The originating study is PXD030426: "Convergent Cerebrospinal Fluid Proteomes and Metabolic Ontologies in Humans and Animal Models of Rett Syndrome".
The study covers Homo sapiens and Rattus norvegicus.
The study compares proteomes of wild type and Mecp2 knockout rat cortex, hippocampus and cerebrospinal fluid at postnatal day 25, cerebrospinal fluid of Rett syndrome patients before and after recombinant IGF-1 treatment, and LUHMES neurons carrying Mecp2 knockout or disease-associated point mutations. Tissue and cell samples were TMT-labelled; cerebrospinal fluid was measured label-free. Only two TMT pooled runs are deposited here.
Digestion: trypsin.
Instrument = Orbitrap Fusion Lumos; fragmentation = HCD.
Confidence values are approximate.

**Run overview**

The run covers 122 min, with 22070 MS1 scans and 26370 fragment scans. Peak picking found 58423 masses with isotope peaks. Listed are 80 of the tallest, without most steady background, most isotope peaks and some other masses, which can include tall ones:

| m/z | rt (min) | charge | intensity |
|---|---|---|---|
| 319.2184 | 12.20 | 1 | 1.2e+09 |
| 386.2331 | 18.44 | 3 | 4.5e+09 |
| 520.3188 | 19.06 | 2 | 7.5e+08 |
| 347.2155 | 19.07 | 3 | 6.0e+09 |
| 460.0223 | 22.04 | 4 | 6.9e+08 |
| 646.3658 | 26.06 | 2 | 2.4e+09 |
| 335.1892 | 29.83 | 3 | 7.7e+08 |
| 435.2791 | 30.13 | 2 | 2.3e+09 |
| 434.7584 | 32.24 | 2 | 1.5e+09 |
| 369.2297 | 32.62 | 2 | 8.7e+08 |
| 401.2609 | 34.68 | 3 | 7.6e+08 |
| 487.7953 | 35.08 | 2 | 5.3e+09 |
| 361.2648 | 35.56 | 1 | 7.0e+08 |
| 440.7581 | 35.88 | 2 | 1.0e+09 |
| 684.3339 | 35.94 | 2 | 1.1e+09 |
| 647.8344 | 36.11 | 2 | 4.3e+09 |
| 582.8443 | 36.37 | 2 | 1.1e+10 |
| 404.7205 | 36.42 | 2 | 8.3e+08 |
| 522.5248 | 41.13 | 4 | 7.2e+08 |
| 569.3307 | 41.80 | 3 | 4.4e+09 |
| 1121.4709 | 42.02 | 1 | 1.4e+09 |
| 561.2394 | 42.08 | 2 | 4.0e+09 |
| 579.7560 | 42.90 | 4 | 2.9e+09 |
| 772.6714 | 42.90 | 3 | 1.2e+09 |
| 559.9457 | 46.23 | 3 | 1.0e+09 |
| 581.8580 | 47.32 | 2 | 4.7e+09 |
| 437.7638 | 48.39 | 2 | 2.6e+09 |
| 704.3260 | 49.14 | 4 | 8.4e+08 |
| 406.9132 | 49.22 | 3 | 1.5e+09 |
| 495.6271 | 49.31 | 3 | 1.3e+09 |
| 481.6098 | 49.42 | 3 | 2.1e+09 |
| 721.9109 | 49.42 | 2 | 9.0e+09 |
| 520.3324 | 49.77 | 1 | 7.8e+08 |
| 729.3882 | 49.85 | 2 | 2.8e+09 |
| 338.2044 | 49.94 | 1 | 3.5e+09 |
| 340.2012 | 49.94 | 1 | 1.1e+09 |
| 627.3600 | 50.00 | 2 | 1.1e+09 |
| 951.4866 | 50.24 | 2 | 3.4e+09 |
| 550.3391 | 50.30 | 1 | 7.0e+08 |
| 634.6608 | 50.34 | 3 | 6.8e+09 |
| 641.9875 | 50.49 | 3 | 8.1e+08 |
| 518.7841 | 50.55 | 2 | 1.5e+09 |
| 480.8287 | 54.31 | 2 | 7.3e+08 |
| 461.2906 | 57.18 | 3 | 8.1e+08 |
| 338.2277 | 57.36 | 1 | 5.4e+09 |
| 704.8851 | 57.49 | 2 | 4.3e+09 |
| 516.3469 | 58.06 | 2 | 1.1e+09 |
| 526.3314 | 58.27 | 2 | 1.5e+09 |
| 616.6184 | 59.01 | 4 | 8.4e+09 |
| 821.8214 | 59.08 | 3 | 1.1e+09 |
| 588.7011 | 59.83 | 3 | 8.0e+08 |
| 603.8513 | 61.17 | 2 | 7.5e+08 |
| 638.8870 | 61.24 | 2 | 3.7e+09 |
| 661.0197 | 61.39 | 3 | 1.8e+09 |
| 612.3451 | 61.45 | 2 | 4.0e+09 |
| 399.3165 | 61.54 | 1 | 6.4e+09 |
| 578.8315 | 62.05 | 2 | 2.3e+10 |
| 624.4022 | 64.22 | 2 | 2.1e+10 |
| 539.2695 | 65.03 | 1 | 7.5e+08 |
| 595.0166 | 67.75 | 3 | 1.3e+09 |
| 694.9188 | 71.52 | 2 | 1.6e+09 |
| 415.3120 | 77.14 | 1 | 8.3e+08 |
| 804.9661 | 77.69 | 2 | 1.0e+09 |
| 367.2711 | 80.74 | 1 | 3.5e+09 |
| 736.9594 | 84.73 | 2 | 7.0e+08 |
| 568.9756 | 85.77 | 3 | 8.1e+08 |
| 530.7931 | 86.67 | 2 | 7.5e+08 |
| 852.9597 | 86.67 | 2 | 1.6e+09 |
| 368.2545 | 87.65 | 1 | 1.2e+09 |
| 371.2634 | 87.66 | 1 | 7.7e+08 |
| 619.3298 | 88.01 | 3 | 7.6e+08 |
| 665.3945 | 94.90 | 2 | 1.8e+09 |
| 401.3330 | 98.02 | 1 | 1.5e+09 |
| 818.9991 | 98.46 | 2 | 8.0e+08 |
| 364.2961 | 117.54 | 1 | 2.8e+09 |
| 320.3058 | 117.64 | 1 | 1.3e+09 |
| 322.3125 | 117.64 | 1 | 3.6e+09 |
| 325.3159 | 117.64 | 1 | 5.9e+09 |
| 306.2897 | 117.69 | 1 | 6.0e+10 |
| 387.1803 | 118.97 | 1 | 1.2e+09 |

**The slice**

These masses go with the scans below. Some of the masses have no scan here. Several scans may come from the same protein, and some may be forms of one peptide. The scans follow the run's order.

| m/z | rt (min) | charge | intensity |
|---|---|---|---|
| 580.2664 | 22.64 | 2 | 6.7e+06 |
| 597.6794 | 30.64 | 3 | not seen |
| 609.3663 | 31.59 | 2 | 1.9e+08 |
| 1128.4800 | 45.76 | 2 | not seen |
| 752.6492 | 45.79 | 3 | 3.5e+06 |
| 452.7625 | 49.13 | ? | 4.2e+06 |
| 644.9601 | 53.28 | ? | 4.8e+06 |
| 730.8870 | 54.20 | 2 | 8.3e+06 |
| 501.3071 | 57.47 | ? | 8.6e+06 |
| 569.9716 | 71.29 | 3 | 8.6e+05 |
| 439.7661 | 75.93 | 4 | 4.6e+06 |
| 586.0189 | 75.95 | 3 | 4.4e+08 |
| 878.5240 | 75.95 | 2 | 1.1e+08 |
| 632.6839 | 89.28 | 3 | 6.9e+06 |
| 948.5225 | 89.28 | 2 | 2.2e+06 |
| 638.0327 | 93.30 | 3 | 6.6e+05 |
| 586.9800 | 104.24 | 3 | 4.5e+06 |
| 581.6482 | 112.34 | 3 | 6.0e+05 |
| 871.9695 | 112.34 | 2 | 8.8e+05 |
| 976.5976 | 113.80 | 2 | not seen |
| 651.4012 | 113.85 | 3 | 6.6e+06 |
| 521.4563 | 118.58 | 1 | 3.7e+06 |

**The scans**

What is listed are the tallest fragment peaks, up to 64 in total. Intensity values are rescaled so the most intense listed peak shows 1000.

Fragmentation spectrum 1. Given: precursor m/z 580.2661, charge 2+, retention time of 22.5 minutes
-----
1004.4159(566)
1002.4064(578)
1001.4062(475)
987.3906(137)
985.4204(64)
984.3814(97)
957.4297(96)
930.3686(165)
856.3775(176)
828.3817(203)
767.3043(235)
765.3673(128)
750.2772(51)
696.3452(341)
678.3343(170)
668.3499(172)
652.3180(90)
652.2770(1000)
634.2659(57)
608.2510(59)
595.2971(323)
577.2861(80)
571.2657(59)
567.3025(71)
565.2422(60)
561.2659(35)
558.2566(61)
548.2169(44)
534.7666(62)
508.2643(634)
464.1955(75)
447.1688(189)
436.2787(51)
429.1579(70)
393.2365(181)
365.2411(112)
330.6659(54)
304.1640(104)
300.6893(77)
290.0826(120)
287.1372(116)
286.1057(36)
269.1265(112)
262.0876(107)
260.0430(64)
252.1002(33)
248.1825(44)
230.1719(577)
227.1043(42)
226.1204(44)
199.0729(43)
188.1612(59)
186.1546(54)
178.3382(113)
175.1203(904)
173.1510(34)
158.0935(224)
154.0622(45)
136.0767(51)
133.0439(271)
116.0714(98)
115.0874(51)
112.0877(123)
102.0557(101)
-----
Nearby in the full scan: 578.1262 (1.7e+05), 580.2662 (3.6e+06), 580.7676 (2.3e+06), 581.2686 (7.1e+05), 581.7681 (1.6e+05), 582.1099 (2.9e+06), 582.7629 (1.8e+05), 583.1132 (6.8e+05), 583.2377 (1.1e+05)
Sequences that fit:
1. [+229.1629]-YDSTC[+57.0215]ER: near certain, 99%
Peak annotations: {"E immonium": 102.0557, "R-NH3 immonium": 112.0877, "C(cam) immonium": 133.0439, "Y immonium": 136.0767, "y1-NH3": 158.0935, "y1": 175.1203, "intact tag": 230.1719, "int(TC[+57.0215])": 262.0876, "y2-NH3": 287.1372, "int(C[+57.0215]E)": 290.0826, "y2": 304.1640, "a1": 365.2411, "b1": 393.2365, "y3-NH3": 447.1688, "y3": 464.1955, "b2": 508.2643, "y4-NH3": 548.2169, "y4": 565.2422, "a3": 567.3025, "p-H2O++": 571.2657, "b3-H2O": 577.2861, "b3": 595.2971, "y5-H2O": 634.2659, "y5": 652.2770, "a4": 668.3499, "b4-H2O": 678.3343, "b4": 696.3452, "y6-NH3": 750.2772, "y6": 767.3043, "a5": 828.3817, "b5": 856.3775, "a6": 957.4297, "b6": 985.4204}

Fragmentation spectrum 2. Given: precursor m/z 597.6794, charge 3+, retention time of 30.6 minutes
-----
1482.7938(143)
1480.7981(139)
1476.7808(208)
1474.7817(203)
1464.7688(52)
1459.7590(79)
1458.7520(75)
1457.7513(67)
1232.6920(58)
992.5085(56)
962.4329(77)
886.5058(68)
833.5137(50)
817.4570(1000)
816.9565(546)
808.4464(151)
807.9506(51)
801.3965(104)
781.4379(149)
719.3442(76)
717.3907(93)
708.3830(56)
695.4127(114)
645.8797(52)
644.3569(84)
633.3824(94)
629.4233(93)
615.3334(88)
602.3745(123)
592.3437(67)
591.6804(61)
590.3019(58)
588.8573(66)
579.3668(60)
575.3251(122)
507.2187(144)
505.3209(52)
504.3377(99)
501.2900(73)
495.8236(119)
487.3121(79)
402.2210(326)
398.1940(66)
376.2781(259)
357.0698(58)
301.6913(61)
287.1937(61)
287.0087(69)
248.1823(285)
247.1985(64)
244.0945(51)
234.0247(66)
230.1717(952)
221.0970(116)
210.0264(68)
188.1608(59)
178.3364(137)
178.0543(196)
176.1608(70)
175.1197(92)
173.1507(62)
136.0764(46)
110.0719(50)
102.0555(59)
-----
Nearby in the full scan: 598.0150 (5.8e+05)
Sequences that fit:
1. [+229.1629]-GDVNGEK[+229.1629]EQK[+229.1629]: near certain, 99%
Peak annotations: {"E immonium": 102.0555, "intact tag": 230.1717, "b1": 287.1937, "y1": 376.2781, "b2": 402.2210, "y2-NH3": 487.3121, "y4++": 495.8236, "b3": 501.2900, "y2": 504.3377, "y6++": 588.8573, "p-H2O+++": 591.6804, "b4": 615.3334, "y3": 633.3824, "b8++": 644.3569, "y7++": 645.8797, "y8++": 695.4127, "b9++": 708.3830, "b6": 801.3965}

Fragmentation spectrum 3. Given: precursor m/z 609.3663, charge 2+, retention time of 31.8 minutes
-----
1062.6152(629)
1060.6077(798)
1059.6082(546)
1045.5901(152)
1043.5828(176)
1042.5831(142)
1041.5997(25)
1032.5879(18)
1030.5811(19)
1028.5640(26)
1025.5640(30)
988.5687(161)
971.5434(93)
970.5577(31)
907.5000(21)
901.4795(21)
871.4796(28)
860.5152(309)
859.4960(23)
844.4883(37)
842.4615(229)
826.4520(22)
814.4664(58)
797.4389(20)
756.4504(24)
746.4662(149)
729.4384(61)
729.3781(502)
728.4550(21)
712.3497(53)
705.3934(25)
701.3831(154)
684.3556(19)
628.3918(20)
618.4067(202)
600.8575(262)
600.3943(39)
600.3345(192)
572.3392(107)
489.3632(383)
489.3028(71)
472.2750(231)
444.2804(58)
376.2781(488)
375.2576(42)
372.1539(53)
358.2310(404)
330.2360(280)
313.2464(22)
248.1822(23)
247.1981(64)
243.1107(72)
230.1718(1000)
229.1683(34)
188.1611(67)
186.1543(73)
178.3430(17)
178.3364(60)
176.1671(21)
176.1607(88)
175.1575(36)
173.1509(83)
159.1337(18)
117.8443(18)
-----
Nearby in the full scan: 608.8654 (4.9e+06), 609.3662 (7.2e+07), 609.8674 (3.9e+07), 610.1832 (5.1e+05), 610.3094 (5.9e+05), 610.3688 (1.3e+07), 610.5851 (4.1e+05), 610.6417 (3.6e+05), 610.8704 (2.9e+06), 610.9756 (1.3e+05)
Sequences that fit:
1. [+229.1629]-QGANEIK[+229.1629]: likely, 70%
Peak annotations: {"intact tag": 230.1718, "int(GAN)": 243.1107, "a1": 330.2360, "b1": 358.2310, "int(GANE)": 372.1539, "y1": 376.2781, "y2": 489.3632, "a4": 572.3392, "b4": 600.3345, "y3-H2O": 600.3943, "p-NH3++": 600.8575, "y3": 618.4067, "a5": 701.3831, "b5-NH3": 712.3497, "b5": 729.3781, "a6": 814.4664, "b6": 842.4615, "y6": 860.5152}

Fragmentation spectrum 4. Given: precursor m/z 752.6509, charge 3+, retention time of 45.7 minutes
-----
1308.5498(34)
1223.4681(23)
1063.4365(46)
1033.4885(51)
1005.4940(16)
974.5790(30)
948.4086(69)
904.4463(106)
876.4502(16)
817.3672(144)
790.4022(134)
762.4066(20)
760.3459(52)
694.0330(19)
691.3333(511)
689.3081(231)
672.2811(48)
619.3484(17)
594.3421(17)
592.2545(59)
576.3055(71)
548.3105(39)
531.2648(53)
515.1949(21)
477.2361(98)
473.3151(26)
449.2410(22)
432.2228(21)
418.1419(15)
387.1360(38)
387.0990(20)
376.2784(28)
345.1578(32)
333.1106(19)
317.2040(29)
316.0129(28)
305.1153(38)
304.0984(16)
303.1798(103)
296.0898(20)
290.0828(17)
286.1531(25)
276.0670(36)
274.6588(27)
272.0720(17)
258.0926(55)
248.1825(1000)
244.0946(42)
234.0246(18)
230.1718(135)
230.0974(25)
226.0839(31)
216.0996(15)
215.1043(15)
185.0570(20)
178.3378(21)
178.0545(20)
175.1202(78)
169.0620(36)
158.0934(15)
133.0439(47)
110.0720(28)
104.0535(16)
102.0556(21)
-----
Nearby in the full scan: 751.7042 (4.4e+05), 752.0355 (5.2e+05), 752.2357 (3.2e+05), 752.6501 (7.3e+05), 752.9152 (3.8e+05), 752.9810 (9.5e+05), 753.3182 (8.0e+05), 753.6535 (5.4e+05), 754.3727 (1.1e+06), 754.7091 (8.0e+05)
Sequences that fit:
1. [+229.1629]-SC[+57.0215]VDVNEC[+57.0215]DMGAPC[+57.0215]EQR: near certain, 99%
Peak annotations: {"E immonium": 102.0556, "M immonium": 104.0535, "C(cam) immonium": 133.0439, "y1-NH3": 158.0934, "y1": 175.1202, "int(VD)": 215.1043, "int(NE-CO)": 216.0996, "int(NE-H2O)": 226.0839, "int(PC[+57.0215]-CO)": 230.0974, "intact tag": 230.1718, "int(NE)": 244.0946, "int(PC[+57.0215])": 258.0926, "int(EC[+57.0215]-H2O)": 272.0720, "int(C[+57.0215]D)": 276.0670, "y2-NH3": 286.1531, "int(EC[+57.0215])": 290.0828, "y2": 303.1798, "int(DMG)": 304.0984, "b1": 317.2040, "y5++": 345.1578, "int(PC[+57.0215]E)": 387.1360, "int(C[+57.0215]EQ)": 418.1419, "y3": 432.2228, "a2": 449.2410, "b2": 477.2361, "int(PC[+57.0215]EQ)": 515.1949, "a3": 548.3105, "b3": 576.3055, "y4": 592.2545, "y5-NH3": 672.2811, "y5": 689.3081, "b4": 691.3333, "y6": 760.3459, "a5": 762.4066, "b5": 790.4022, "y7": 817.3672, "a6": 876.4502, "b6": 904.4463, "y8": 948.4086, "a7": 1005.4940, "b7": 1033.4885, "y9": 1063.4365, "y10": 1223.4681, "b9": 1308.5498}

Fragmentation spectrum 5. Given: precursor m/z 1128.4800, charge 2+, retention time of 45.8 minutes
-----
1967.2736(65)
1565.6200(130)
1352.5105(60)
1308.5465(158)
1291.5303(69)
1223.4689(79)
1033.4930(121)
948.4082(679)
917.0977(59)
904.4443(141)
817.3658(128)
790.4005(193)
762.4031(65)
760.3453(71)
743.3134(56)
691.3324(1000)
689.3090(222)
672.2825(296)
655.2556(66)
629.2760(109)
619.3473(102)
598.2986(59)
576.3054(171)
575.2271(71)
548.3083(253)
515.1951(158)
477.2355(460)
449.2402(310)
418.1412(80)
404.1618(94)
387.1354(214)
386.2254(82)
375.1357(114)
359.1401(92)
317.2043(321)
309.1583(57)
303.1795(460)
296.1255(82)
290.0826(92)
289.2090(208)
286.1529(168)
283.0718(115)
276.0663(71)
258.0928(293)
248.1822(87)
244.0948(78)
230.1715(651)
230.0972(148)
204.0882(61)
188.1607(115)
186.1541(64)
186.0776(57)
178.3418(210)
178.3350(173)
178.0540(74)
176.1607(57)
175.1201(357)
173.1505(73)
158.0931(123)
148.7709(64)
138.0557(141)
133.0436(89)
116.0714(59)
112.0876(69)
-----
The same neutral mass as scan 4, at another charge and at about the same time. Shared peaks include that scan's b9, y1, y2, y5, y6, y7, y8 and y10.
Sequences that fit:
1. [+229.1629]-SC[+57.0215]VDVNEC[+57.0215]DMGAPC[+57.0215]EQR: very likely, 90%
Peak annotations: {"R-NH3 immonium": 112.0876, "C(cam) immonium": 133.0436, "y1-NH3": 158.0931, "y1": 175.1201, "int(PC[+57.0215]-CO)": 230.0972, "intact tag": 230.1715, "int(NE)": 244.0948, "int(PC[+57.0215])": 258.0928, "int(C[+57.0215]D)": 276.0663, "y2-NH3": 286.1529, "a1": 289.2090, "int(EC[+57.0215])": 290.0826, "y2": 303.1795, "b1": 317.2043, "int(C[+57.0215]VD)": 375.1357, "int(PC[+57.0215]E)": 387.1354, "int(C[+57.0215]EQ)": 418.1412, "a2": 449.2402, "b2": 477.2355, "int(PC[+57.0215]EQ)": 515.1951, "a3": 548.3083, "y4-NH3": 575.2271, "b3": 576.3054, "y5-NH3": 672.2825, "y5": 689.3090, "b4": 691.3324, "y6-NH3": 743.3134, "y6": 760.3453, "a5": 762.4031, "b5": 790.4005, "y7": 817.3658, "b6": 904.4443, "y8": 948.4082, "b7": 1033.4930, "y10": 1223.4689, "b9-NH3": 1291.5303, "b9": 1308.5465, "y11": 1352.5105, "y13": 1565.6200}

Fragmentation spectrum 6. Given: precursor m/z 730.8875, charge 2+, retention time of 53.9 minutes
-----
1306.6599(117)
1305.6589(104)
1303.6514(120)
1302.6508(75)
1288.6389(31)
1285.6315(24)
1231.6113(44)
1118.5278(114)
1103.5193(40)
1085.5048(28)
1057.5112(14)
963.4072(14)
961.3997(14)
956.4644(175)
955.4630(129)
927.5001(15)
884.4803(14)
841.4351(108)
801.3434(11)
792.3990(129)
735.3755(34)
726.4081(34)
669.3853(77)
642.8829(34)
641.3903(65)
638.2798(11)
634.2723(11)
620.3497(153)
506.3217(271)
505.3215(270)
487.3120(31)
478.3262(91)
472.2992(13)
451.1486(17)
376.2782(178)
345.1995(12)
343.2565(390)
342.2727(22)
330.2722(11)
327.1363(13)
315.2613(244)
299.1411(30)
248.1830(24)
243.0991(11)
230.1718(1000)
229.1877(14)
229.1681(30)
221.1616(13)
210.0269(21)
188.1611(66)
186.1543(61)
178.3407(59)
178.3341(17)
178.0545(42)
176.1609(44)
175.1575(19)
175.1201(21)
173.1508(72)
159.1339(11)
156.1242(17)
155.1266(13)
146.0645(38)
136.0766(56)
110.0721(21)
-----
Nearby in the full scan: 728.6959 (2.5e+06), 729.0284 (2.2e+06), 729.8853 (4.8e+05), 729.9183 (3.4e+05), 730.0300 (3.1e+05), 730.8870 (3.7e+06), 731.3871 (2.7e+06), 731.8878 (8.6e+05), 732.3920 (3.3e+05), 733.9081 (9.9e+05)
Sequences that fit:
1. [+229.1629]-LYYGDDEK[+229.1629]: near certain, 99%
Peak annotations: {"Y immonium": 136.0766, "intact tag": 230.1718, "int(YY-CO)": 299.1411, "a1": 315.2613, "int(YY)": 327.1363, "b1": 343.2565, "y1": 376.2782, "int(YGDD)": 451.1486, "a2": 478.3262, "y2-H2O": 487.3120, "y2": 505.3215, "b2": 506.3217, "y3": 620.3497, "a3": 641.3903, "b3": 669.3853, "b4": 726.4081, "y4": 735.3755, "y5": 792.3990, "b5": 841.4351, "y6": 955.4630, "b6": 956.4644, "a7": 1057.5112, "b7": 1085.5048, "y7": 1118.5278}

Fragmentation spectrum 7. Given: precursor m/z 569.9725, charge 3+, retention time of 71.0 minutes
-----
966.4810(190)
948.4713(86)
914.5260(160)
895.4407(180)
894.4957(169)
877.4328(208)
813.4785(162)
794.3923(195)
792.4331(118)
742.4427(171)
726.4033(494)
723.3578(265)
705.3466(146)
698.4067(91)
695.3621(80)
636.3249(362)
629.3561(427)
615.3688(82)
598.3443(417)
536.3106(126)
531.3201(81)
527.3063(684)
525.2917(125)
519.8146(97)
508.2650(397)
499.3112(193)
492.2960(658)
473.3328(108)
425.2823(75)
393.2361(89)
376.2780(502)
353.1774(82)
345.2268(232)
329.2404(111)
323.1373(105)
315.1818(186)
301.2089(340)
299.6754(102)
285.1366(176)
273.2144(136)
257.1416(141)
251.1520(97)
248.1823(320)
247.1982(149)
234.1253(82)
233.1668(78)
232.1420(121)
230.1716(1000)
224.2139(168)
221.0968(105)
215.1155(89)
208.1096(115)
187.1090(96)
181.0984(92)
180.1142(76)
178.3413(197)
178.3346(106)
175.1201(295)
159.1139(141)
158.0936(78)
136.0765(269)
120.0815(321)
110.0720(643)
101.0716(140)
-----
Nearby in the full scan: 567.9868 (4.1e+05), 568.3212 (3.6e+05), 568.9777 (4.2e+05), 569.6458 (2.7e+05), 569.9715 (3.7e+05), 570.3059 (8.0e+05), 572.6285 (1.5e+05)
Sequences that fit:
1. [+229.1629]-YDQSATALHFLGR: near certain, 99%
Peak annotations: {"Q immonium": 101.0716, "H immonium": 110.0720, "F immonium": 120.0815, "Y immonium": 136.0765, "y1-NH3": 158.0936, "y1": 175.1201, "y2-NH3": 215.1155, "intact tag": 230.1716, "y2": 232.1420, "int(LH)": 251.1520, "int(HF-CO)": 257.1416, "int(HF)": 285.1366, "y5++": 315.1818, "y3": 345.2268, "b1": 393.2361, "y4": 492.2960, "b2": 508.2650, "y5": 629.3561, "b3": 636.3249, "a4": 695.3621, "b4-H2O": 705.3466, "b4": 723.3578, "y6": 742.4427, "b5": 794.3923, "y7": 813.4785, "b6-H2O": 877.4328, "b6": 895.4407, "y8": 914.5260, "b7-H2O": 948.4713, "b7": 966.4810}

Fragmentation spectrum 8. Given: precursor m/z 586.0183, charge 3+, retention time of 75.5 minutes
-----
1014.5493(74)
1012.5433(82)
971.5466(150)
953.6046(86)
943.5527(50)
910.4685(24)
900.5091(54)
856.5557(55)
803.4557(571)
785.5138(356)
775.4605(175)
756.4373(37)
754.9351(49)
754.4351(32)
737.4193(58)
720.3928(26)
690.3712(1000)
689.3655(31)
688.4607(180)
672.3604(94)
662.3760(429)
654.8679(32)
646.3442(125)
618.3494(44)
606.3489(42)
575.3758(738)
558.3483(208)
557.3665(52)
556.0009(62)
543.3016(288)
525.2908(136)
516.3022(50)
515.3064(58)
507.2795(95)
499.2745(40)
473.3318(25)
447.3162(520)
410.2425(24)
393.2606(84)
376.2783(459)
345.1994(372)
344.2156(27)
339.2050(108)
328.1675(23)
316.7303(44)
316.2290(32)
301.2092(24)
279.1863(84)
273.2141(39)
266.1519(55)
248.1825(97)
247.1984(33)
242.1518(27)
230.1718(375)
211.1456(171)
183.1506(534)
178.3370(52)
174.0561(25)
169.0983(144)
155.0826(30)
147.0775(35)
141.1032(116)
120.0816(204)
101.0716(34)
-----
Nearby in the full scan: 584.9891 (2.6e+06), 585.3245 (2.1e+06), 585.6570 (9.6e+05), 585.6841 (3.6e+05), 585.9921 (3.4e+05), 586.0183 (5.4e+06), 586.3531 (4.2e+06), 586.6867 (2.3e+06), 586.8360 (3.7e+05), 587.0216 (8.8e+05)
Sequences that fit:
1. [+229.1629]-DPTFIPAPIQAK[+229.1629]: near certain, 99%
Peak annotations: {"Q immonium": 101.0716, "F immonium": 120.0816, "int(PA-CO)": 141.1032, "int(PA)": 169.0983, "int(IP-CO)": 183.1506, "int(IP)": 211.1456, "intact tag": 230.1718, "int(IQ)": 242.1518, "int(PAP)": 266.1519, "int(PIQ)": 339.2050, "b1": 345.1994, "y1": 376.2783, "y5++": 393.2606, "int(APIQ)": 410.2425, "y2": 447.3162, "a3": 515.3064, "b3-H2O": 525.2908, "b3": 543.3016, "y3-H2O": 557.3665, "y3-NH3": 558.3483, "y3": 575.3758, "a4": 662.3760, "b4-H2O": 672.3604, "y4": 688.4607, "b4": 690.3712, "a5": 775.4605, "y5": 785.5138, "b5": 803.4557, "y6": 856.5557, "b6": 900.5091, "a7": 943.5527, "y7": 953.6046, "b7": 971.5466}

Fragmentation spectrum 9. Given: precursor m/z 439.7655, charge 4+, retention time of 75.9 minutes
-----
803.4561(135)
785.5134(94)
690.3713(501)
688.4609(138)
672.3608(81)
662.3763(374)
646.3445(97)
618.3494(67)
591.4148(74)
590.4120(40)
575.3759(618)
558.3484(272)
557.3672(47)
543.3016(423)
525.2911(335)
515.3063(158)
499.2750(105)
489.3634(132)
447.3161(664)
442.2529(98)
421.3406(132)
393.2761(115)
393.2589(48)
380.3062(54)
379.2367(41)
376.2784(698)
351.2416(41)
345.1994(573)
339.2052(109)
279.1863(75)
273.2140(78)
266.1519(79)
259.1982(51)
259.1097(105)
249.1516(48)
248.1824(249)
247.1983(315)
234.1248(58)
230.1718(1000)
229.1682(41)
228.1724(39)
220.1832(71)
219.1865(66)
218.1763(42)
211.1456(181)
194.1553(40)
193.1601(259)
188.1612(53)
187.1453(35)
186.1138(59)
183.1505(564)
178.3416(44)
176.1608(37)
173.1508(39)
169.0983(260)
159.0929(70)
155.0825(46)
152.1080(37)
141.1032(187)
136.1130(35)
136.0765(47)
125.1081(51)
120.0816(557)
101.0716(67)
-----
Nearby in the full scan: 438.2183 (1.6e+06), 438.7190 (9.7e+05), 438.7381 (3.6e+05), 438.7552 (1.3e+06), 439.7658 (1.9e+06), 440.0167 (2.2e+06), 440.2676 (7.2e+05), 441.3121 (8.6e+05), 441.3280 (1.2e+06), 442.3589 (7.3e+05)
The same neutral mass as scan 8, in a different charge state and at about the same time. Shared peaks include that scan's b4, b5, y1, y2, y3, y4, y5 and y5++.
Sequences that fit:
1. [+229.1629]-DPTFIPAPIQAK[+229.1629]: near certain, 99%
Peak annotations: {"Q immonium": 101.0716, "F immonium": 120.0816, "int(PA-CO)": 141.1032, "int(PA)": 169.0983, "int(IP-CO)": 183.1505, "int(IP)": 211.1456, "intact tag": 230.1718, "int(PAP)": 266.1519, "int(PIQ)": 339.2052, "b1": 345.1994, "y1": 376.2784, "int(IPAP)": 379.2367, "y5++": 393.2589, "b2": 442.2529, "y2": 447.3161, "a3": 515.3063, "b3-H2O": 525.2911, "b3": 543.3016, "y3-H2O": 557.3672, "y3-NH3": 558.3484, "y3": 575.3759, "a4": 662.3763, "b4-H2O": 672.3608, "y4": 688.4609, "b4": 690.3713, "y5": 785.5134, "b5": 803.4561}

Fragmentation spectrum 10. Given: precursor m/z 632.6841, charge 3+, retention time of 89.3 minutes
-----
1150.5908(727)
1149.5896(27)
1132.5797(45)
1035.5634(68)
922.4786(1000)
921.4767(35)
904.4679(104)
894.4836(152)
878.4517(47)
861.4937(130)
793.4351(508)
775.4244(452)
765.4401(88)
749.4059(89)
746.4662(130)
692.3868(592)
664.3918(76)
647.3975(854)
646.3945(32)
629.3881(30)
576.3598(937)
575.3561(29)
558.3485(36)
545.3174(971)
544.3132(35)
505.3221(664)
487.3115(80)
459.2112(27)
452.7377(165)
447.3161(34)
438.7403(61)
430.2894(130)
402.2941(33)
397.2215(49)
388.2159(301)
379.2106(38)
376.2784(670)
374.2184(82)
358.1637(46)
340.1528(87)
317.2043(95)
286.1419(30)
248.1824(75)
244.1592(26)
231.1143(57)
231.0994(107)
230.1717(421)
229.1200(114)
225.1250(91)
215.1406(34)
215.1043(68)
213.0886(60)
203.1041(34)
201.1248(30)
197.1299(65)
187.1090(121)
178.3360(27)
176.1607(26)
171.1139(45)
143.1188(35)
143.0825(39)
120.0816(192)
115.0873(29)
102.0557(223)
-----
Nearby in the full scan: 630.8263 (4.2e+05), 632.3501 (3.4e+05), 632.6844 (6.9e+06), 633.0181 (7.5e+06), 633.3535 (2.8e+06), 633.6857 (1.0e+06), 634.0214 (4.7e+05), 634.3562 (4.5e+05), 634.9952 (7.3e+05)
Sequences that fit:
1. [+229.1629]-SLDFTELDVAAEK[+229.1629]: near certain, 99%
Peak annotations: {"E immonium": 102.0557, "int(AA-CO)": 115.0873, "F immonium": 120.0816, "int(AA)": 143.0825, "int(VA-CO)": 143.1188, "int(VA)": 171.1139, "int(DV-CO)": 187.1090, "int(LD-CO)": 201.1248, "int(TE-CO)": 203.1041, "int(TE-H2O)": 213.0886, "int(DV)": 215.1043, "int(LD)": 229.1200, "intact tag": 230.1717, "int(TE)": 231.0994, "y2-H2O++": 244.1592, "int(DVA)": 286.1419, "b1": 317.2043, "int(ELD-H2O)": 340.1528, "int(ELD)": 358.1637, "y1": 376.2784, "a2": 402.2941, "b2": 430.2894, "int(TELD)": 459.2112, "y2-H2O": 487.3115, "y2": 505.3221, "b3": 545.3174, "y3-H2O": 558.3485, "y3": 576.3598, "y4-H2O": 629.3881, "y4": 647.3975, "a4": 664.3918, "b4": 692.3868, "y5": 746.4662, "a5": 765.4401, "b5-H2O": 775.4244, "b5": 793.4351, "y6": 861.4937, "a6": 894.4836, "b6-H2O": 904.4679, "b6": 922.4786, "b7": 1035.5634, "b8-H2O": 1132.5797, "b8": 1150.5908}

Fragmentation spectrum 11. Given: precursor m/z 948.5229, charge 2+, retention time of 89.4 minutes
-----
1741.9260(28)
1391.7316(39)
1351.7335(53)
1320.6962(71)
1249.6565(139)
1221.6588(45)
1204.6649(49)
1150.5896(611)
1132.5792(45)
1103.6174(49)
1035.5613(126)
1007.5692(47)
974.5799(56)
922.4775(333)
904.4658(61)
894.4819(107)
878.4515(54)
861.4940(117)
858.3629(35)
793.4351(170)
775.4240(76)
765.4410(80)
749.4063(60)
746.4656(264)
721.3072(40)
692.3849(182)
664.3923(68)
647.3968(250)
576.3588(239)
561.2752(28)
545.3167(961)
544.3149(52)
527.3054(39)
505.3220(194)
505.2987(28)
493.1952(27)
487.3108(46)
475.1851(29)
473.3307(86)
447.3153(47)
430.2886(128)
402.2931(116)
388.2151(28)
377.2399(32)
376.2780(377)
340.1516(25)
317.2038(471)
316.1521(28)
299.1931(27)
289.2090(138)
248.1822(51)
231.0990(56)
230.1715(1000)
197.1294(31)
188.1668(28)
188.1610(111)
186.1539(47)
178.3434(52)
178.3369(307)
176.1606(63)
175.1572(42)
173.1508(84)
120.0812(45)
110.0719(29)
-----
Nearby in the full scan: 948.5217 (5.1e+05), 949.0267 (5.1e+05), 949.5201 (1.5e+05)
The same neutral mass as scan 10, in a different charge state and at about the same time. Shared peaks include that scan's b7, b8, y1, y2, y3, y4, y5 and y6.
Sequences that fit:
1. [+229.1629]-SLDFTELDVAAEK[+229.1629]: near certain, 99%
Peak annotations: {"F immonium": 120.0812, "intact tag": 230.1715, "int(TE)": 231.0990, "a1": 289.2090, "b1": 317.2038, "y1": 376.2780, "a2": 402.2931, "b2": 430.2886, "y2-H2O": 487.3108, "int(DFTE)": 493.1952, "y2": 505.3220, "b3-H2O": 527.3054, "b3": 545.3167, "y3": 576.3588, "y4": 647.3968, "a4": 664.3923, "b4": 692.3849, "y5": 746.4656, "a5": 765.4410, "b5-H2O": 775.4240, "b5": 793.4351, "y6": 861.4940, "a6": 894.4819, "b6-H2O": 904.4658, "b6": 922.4775, "y7": 974.5799, "a7": 1007.5692, "b7": 1035.5613, "y8": 1103.6174, "b8-H2O": 1132.5792, "b8": 1150.5896, "y9": 1204.6649, "a9": 1221.6588, "b9": 1249.6565, "b10": 1320.6962, "y10": 1351.7335, "b11": 1391.7316}

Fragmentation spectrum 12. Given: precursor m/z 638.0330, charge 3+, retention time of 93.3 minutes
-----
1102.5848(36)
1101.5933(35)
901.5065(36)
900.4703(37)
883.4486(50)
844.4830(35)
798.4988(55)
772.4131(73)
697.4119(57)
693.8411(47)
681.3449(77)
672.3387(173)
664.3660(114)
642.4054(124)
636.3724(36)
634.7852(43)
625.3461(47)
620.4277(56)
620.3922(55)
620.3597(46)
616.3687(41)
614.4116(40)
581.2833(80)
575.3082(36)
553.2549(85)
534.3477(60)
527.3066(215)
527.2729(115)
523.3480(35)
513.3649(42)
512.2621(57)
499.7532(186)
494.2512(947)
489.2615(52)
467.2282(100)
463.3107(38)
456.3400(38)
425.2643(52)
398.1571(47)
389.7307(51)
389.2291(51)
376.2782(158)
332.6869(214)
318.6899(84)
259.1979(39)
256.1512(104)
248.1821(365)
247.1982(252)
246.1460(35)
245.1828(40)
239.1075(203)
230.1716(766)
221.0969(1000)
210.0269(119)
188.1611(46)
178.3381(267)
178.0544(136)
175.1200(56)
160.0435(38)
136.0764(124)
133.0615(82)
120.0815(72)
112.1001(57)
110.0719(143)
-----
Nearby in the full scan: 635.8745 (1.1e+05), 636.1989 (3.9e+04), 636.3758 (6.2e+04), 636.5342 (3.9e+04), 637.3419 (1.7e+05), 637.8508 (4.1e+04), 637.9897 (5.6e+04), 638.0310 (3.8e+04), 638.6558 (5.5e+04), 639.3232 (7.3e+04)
Sequences that fit:
1. [+229.1629]-LLGEVGTLQFAELHR: very likely, 90%
Peak annotations: {"H immonium": 110.0719, "F immonium": 120.0815, "y1": 175.1200, "intact tag": 230.1716, "y3": 425.2643, "b2": 456.3400, "b3": 513.3649, "a4": 614.4116, "y5": 625.3461, "b4": 642.4054, "y6": 772.4131, "b6": 798.4988, "y7-NH3": 883.4486, "y7": 900.4703}

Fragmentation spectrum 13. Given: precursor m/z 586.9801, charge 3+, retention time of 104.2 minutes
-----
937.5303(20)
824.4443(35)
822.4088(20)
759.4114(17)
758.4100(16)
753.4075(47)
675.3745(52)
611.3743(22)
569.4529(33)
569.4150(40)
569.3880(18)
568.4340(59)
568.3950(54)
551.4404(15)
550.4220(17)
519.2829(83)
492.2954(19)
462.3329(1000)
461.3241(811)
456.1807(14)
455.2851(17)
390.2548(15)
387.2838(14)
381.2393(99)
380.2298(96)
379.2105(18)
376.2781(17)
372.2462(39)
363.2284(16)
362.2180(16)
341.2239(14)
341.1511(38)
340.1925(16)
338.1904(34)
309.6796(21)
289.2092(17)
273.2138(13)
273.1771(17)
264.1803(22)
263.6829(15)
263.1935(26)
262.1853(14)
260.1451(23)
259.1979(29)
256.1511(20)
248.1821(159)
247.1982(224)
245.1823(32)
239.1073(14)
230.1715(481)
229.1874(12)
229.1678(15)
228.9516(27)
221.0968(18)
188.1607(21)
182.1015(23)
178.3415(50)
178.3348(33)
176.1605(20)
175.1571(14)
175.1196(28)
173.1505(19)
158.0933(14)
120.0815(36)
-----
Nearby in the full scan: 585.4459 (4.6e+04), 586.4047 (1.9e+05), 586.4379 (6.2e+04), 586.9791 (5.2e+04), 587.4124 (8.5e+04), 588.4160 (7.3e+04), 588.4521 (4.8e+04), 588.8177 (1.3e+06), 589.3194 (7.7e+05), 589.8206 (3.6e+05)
Sequences that fit:
1. [+229.1629]-AAM[+15.9949]VGM[+15.9949]LANFLGFR: very likely, 90%
Peak annotations: {"F immonium": 120.0815, "y1-NH3": 158.0933, "y1": 175.1196, "intact tag": 230.1715, "a1": 273.2138, "b2": 372.2462, "y3": 379.2105, "b3-CH4SO": 455.2851, "y4": 492.2954, "b3": 519.2829, "b5-CH4SO": 611.3743, "b5": 675.3745, "y6": 753.4075, "b6-CH4SO": 758.4100, "b6": 822.4088, "y7": 824.4443, "y8": 937.5303}

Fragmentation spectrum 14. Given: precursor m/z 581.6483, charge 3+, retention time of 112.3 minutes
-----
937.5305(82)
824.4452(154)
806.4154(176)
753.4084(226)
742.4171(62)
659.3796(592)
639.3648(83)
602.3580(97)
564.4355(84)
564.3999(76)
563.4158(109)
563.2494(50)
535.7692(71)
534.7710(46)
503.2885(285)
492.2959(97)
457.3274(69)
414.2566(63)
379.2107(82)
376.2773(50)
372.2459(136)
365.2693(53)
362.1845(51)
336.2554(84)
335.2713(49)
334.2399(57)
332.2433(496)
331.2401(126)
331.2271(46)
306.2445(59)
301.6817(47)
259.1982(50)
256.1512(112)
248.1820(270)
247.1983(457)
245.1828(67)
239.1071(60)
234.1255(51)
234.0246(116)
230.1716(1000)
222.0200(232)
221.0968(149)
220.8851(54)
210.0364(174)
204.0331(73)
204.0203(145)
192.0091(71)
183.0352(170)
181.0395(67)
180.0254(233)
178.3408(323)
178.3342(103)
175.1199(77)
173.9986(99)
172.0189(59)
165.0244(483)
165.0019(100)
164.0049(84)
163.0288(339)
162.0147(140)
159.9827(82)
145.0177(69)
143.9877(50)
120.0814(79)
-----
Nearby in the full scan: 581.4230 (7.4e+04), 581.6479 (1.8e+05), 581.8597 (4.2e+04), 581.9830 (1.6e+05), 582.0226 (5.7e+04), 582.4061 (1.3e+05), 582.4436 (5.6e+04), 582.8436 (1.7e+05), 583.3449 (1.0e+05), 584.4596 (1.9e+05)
Relative to scan 13, the neutral mass is about 16.00 Da lighter. Shared peaks include scan 13's b2, y1, y3, y4, y6, y7 and y8. Moved by the same mass: scan 13's b3 to 503.2885, b5 to 659.3796, b6 to 806.4154.
Sequences that fit:
1. [+229.1629]-AAMVGM[+15.9949]LANFLGFR: near certain, 99%
Peak annotations: {"F immonium": 120.0814, "y1": 175.1199, "intact tag": 230.1716, "y3-NH3": 362.1845, "b2": 372.2459, "y3": 379.2107, "y4": 492.2959, "b3": 503.2885, "b4": 602.3580, "y5": 639.3648, "b5": 659.3796, "b6-CH4SO": 742.4171, "y6": 753.4084, "b6": 806.4154, "y7": 824.4452, "y8": 937.5305}

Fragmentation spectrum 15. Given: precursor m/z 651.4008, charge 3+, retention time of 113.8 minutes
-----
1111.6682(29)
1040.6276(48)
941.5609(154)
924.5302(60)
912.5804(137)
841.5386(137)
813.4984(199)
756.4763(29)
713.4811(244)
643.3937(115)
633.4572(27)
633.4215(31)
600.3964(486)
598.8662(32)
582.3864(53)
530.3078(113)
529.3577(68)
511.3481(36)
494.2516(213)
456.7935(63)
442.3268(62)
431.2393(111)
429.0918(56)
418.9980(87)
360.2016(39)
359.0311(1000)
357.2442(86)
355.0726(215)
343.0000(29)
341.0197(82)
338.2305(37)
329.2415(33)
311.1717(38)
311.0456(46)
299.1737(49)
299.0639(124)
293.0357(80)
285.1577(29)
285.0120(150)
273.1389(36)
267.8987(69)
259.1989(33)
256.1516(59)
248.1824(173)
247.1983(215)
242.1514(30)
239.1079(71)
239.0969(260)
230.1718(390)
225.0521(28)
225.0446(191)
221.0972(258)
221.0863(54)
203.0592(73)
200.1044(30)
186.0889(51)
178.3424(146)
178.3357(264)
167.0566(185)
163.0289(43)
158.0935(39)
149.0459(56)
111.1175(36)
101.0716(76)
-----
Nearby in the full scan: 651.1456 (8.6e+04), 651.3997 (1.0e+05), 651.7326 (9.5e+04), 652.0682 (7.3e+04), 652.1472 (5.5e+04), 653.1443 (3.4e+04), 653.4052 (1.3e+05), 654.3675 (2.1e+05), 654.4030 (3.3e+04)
Sequences that fit:
1. [+229.1629]-VLSALQAVQGLLVAQGR: near certain, 99%
Peak annotations: {"Q immonium": 101.0716, "y1-NH3": 158.0935, "intact tag": 230.1718, "int(VQG)": 285.1577, "int(QAV)": 299.1737, "b1": 329.2415, "y3": 360.2016, "y4": 431.2393, "b2": 442.3268, "b3-H2O": 511.3481, "b3": 529.3577, "y5": 530.3078, "b4-H2O": 582.3864, "b4": 600.3964, "y6": 643.3937, "b5": 713.4811, "y7": 756.4763, "y8": 813.4984, "b6": 841.5386, "b7": 912.5804, "y9-NH3": 924.5302, "y9": 941.5609, "y10": 1040.6276, "y11": 1111.6682}

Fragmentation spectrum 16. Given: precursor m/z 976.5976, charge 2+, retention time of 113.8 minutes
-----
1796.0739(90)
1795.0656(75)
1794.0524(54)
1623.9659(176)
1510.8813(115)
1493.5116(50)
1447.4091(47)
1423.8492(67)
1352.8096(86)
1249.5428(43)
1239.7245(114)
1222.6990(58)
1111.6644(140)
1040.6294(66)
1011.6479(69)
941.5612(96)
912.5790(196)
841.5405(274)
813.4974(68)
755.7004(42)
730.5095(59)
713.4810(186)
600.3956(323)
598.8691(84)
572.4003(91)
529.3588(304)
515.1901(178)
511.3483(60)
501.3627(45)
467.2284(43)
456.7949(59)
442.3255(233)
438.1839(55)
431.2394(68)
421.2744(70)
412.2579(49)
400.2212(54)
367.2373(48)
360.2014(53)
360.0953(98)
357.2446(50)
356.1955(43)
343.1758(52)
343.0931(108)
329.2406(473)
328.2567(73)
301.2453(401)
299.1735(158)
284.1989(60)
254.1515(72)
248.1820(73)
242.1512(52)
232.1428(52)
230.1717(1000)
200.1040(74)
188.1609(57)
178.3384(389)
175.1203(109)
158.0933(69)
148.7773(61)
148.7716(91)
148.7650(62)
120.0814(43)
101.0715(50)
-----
The same neutral mass as scan 15, at another charge and at about the same time. Recurring here: scan 15's b6, b7, y3, y4, y8, y9, y10 and y11.
Sequences that fit:
1. [+229.1629]-VLSALQAVQGLLVAQGR: near certain, 99%
Peak annotations: {"Q immonium": 101.0715, "y1-NH3": 158.0933, "y1": 175.1203, "int(QA)": 200.1040, "intact tag": 230.1717, "y2": 232.1428, "int(LQ)": 242.1512, "int(GLL)": 284.1989, "int(QAV)": 299.1735, "a1": 301.2453, "b1": 329.2406, "y3-NH3": 343.1758, "int(AVQG)": 356.1955, "y3": 360.2014, "int(SALQ)": 400.2212, "int(LQAV)": 412.2579, "y4": 431.2394, "b2": 442.3255, "a3": 501.3627, "b3-H2O": 511.3483, "b3": 529.3588, "a4": 572.4003, "b4": 600.3956, "b5": 713.4810, "y8": 813.4974, "b6": 841.5405, "b7": 912.5790, "y9": 941.5612, "b8": 1011.6479, "y10": 1040.6294, "y11": 1111.6644, "y12-NH3": 1222.6990, "y12": 1239.7245, "y13": 1352.8096, "y14": 1423.8492, "y15": 1510.8813, "y16": 1623.9659}

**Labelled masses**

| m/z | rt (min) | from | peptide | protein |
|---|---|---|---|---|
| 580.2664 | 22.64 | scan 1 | [+229.1629]-YDSTC[+57.0215]ER | C8A |
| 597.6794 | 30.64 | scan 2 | [+229.1629]-GDVNGEK[+229.1629]EQK[+229.1629] | GPX3 (or a close relative) |
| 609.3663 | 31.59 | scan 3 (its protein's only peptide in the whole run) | [+229.1629]-QGANEIK[+229.1629] (uncertain) | HMBOX1, if the peptide is right (rests on one peptide) |
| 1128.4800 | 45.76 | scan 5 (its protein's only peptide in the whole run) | [+229.1629]-SC[+57.0215]VDVNEC[+57.0215]DMGAPC[+57.0215]EQR | EFEMP2 (rests on one peptide) |
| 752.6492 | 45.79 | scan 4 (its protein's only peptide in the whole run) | [+229.1629]-SC[+57.0215]VDVNEC[+57.0215]DMGAPC[+57.0215]EQR | EFEMP2 (rests on one peptide) |
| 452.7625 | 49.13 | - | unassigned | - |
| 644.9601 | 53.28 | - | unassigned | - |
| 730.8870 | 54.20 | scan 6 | [+229.1629]-LYYGDDEK[+229.1629] | C8A |
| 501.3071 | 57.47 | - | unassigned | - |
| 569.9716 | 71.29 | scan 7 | [+229.1629]-YDQSATALHFLGR | AGT |
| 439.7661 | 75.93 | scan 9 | [+229.1629]-DPTFIPAPIQAK[+229.1629] | AGT |
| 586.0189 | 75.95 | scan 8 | [+229.1629]-DPTFIPAPIQAK[+229.1629] | AGT |
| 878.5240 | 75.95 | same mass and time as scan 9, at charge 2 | [+229.1629]-DPTFIPAPIQAK[+229.1629] | AGT |
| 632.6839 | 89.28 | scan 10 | [+229.1629]-SLDFTELDVAAEK[+229.1629] | AGT |
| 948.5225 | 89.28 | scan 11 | [+229.1629]-SLDFTELDVAAEK[+229.1629] | AGT |
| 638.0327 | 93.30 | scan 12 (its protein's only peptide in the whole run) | [+229.1629]-LLGEVGTLQFAELHR | PDGFRB (rests on one peptide) |
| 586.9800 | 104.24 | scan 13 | [+229.1629]-AAM[+15.9949]VGM[+15.9949]LANFLGFR | AGT |
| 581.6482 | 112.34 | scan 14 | [+229.1629]-AAMVGM[+15.9949]LANFLGFR | AGT |
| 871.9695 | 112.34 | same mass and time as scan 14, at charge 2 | [+229.1629]-AAMVGM[+15.9949]LANFLGFR | AGT |
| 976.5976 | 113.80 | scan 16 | [+229.1629]-VLSALQAVQGLLVAQGR | AGT |
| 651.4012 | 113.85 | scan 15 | [+229.1629]-VLSALQAVQGLLVAQGR | AGT |
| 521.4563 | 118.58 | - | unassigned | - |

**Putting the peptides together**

- Scans 1 and 6: 2 peptides of Complement component C8 alpha chain (C8A, P07357, Homo sapiens). These scans cover residues 190-204 of its 584 residues.
- Scans 7, 8, 9, 10, 11, 13, 14, 15 and 16: 5 peptides of Angiotensinogen (AGT, P01019, Homo sapiens). These scans cover residues 55-66, 94-107, 171-187, 229-241 and 456-468 of its 476 residues.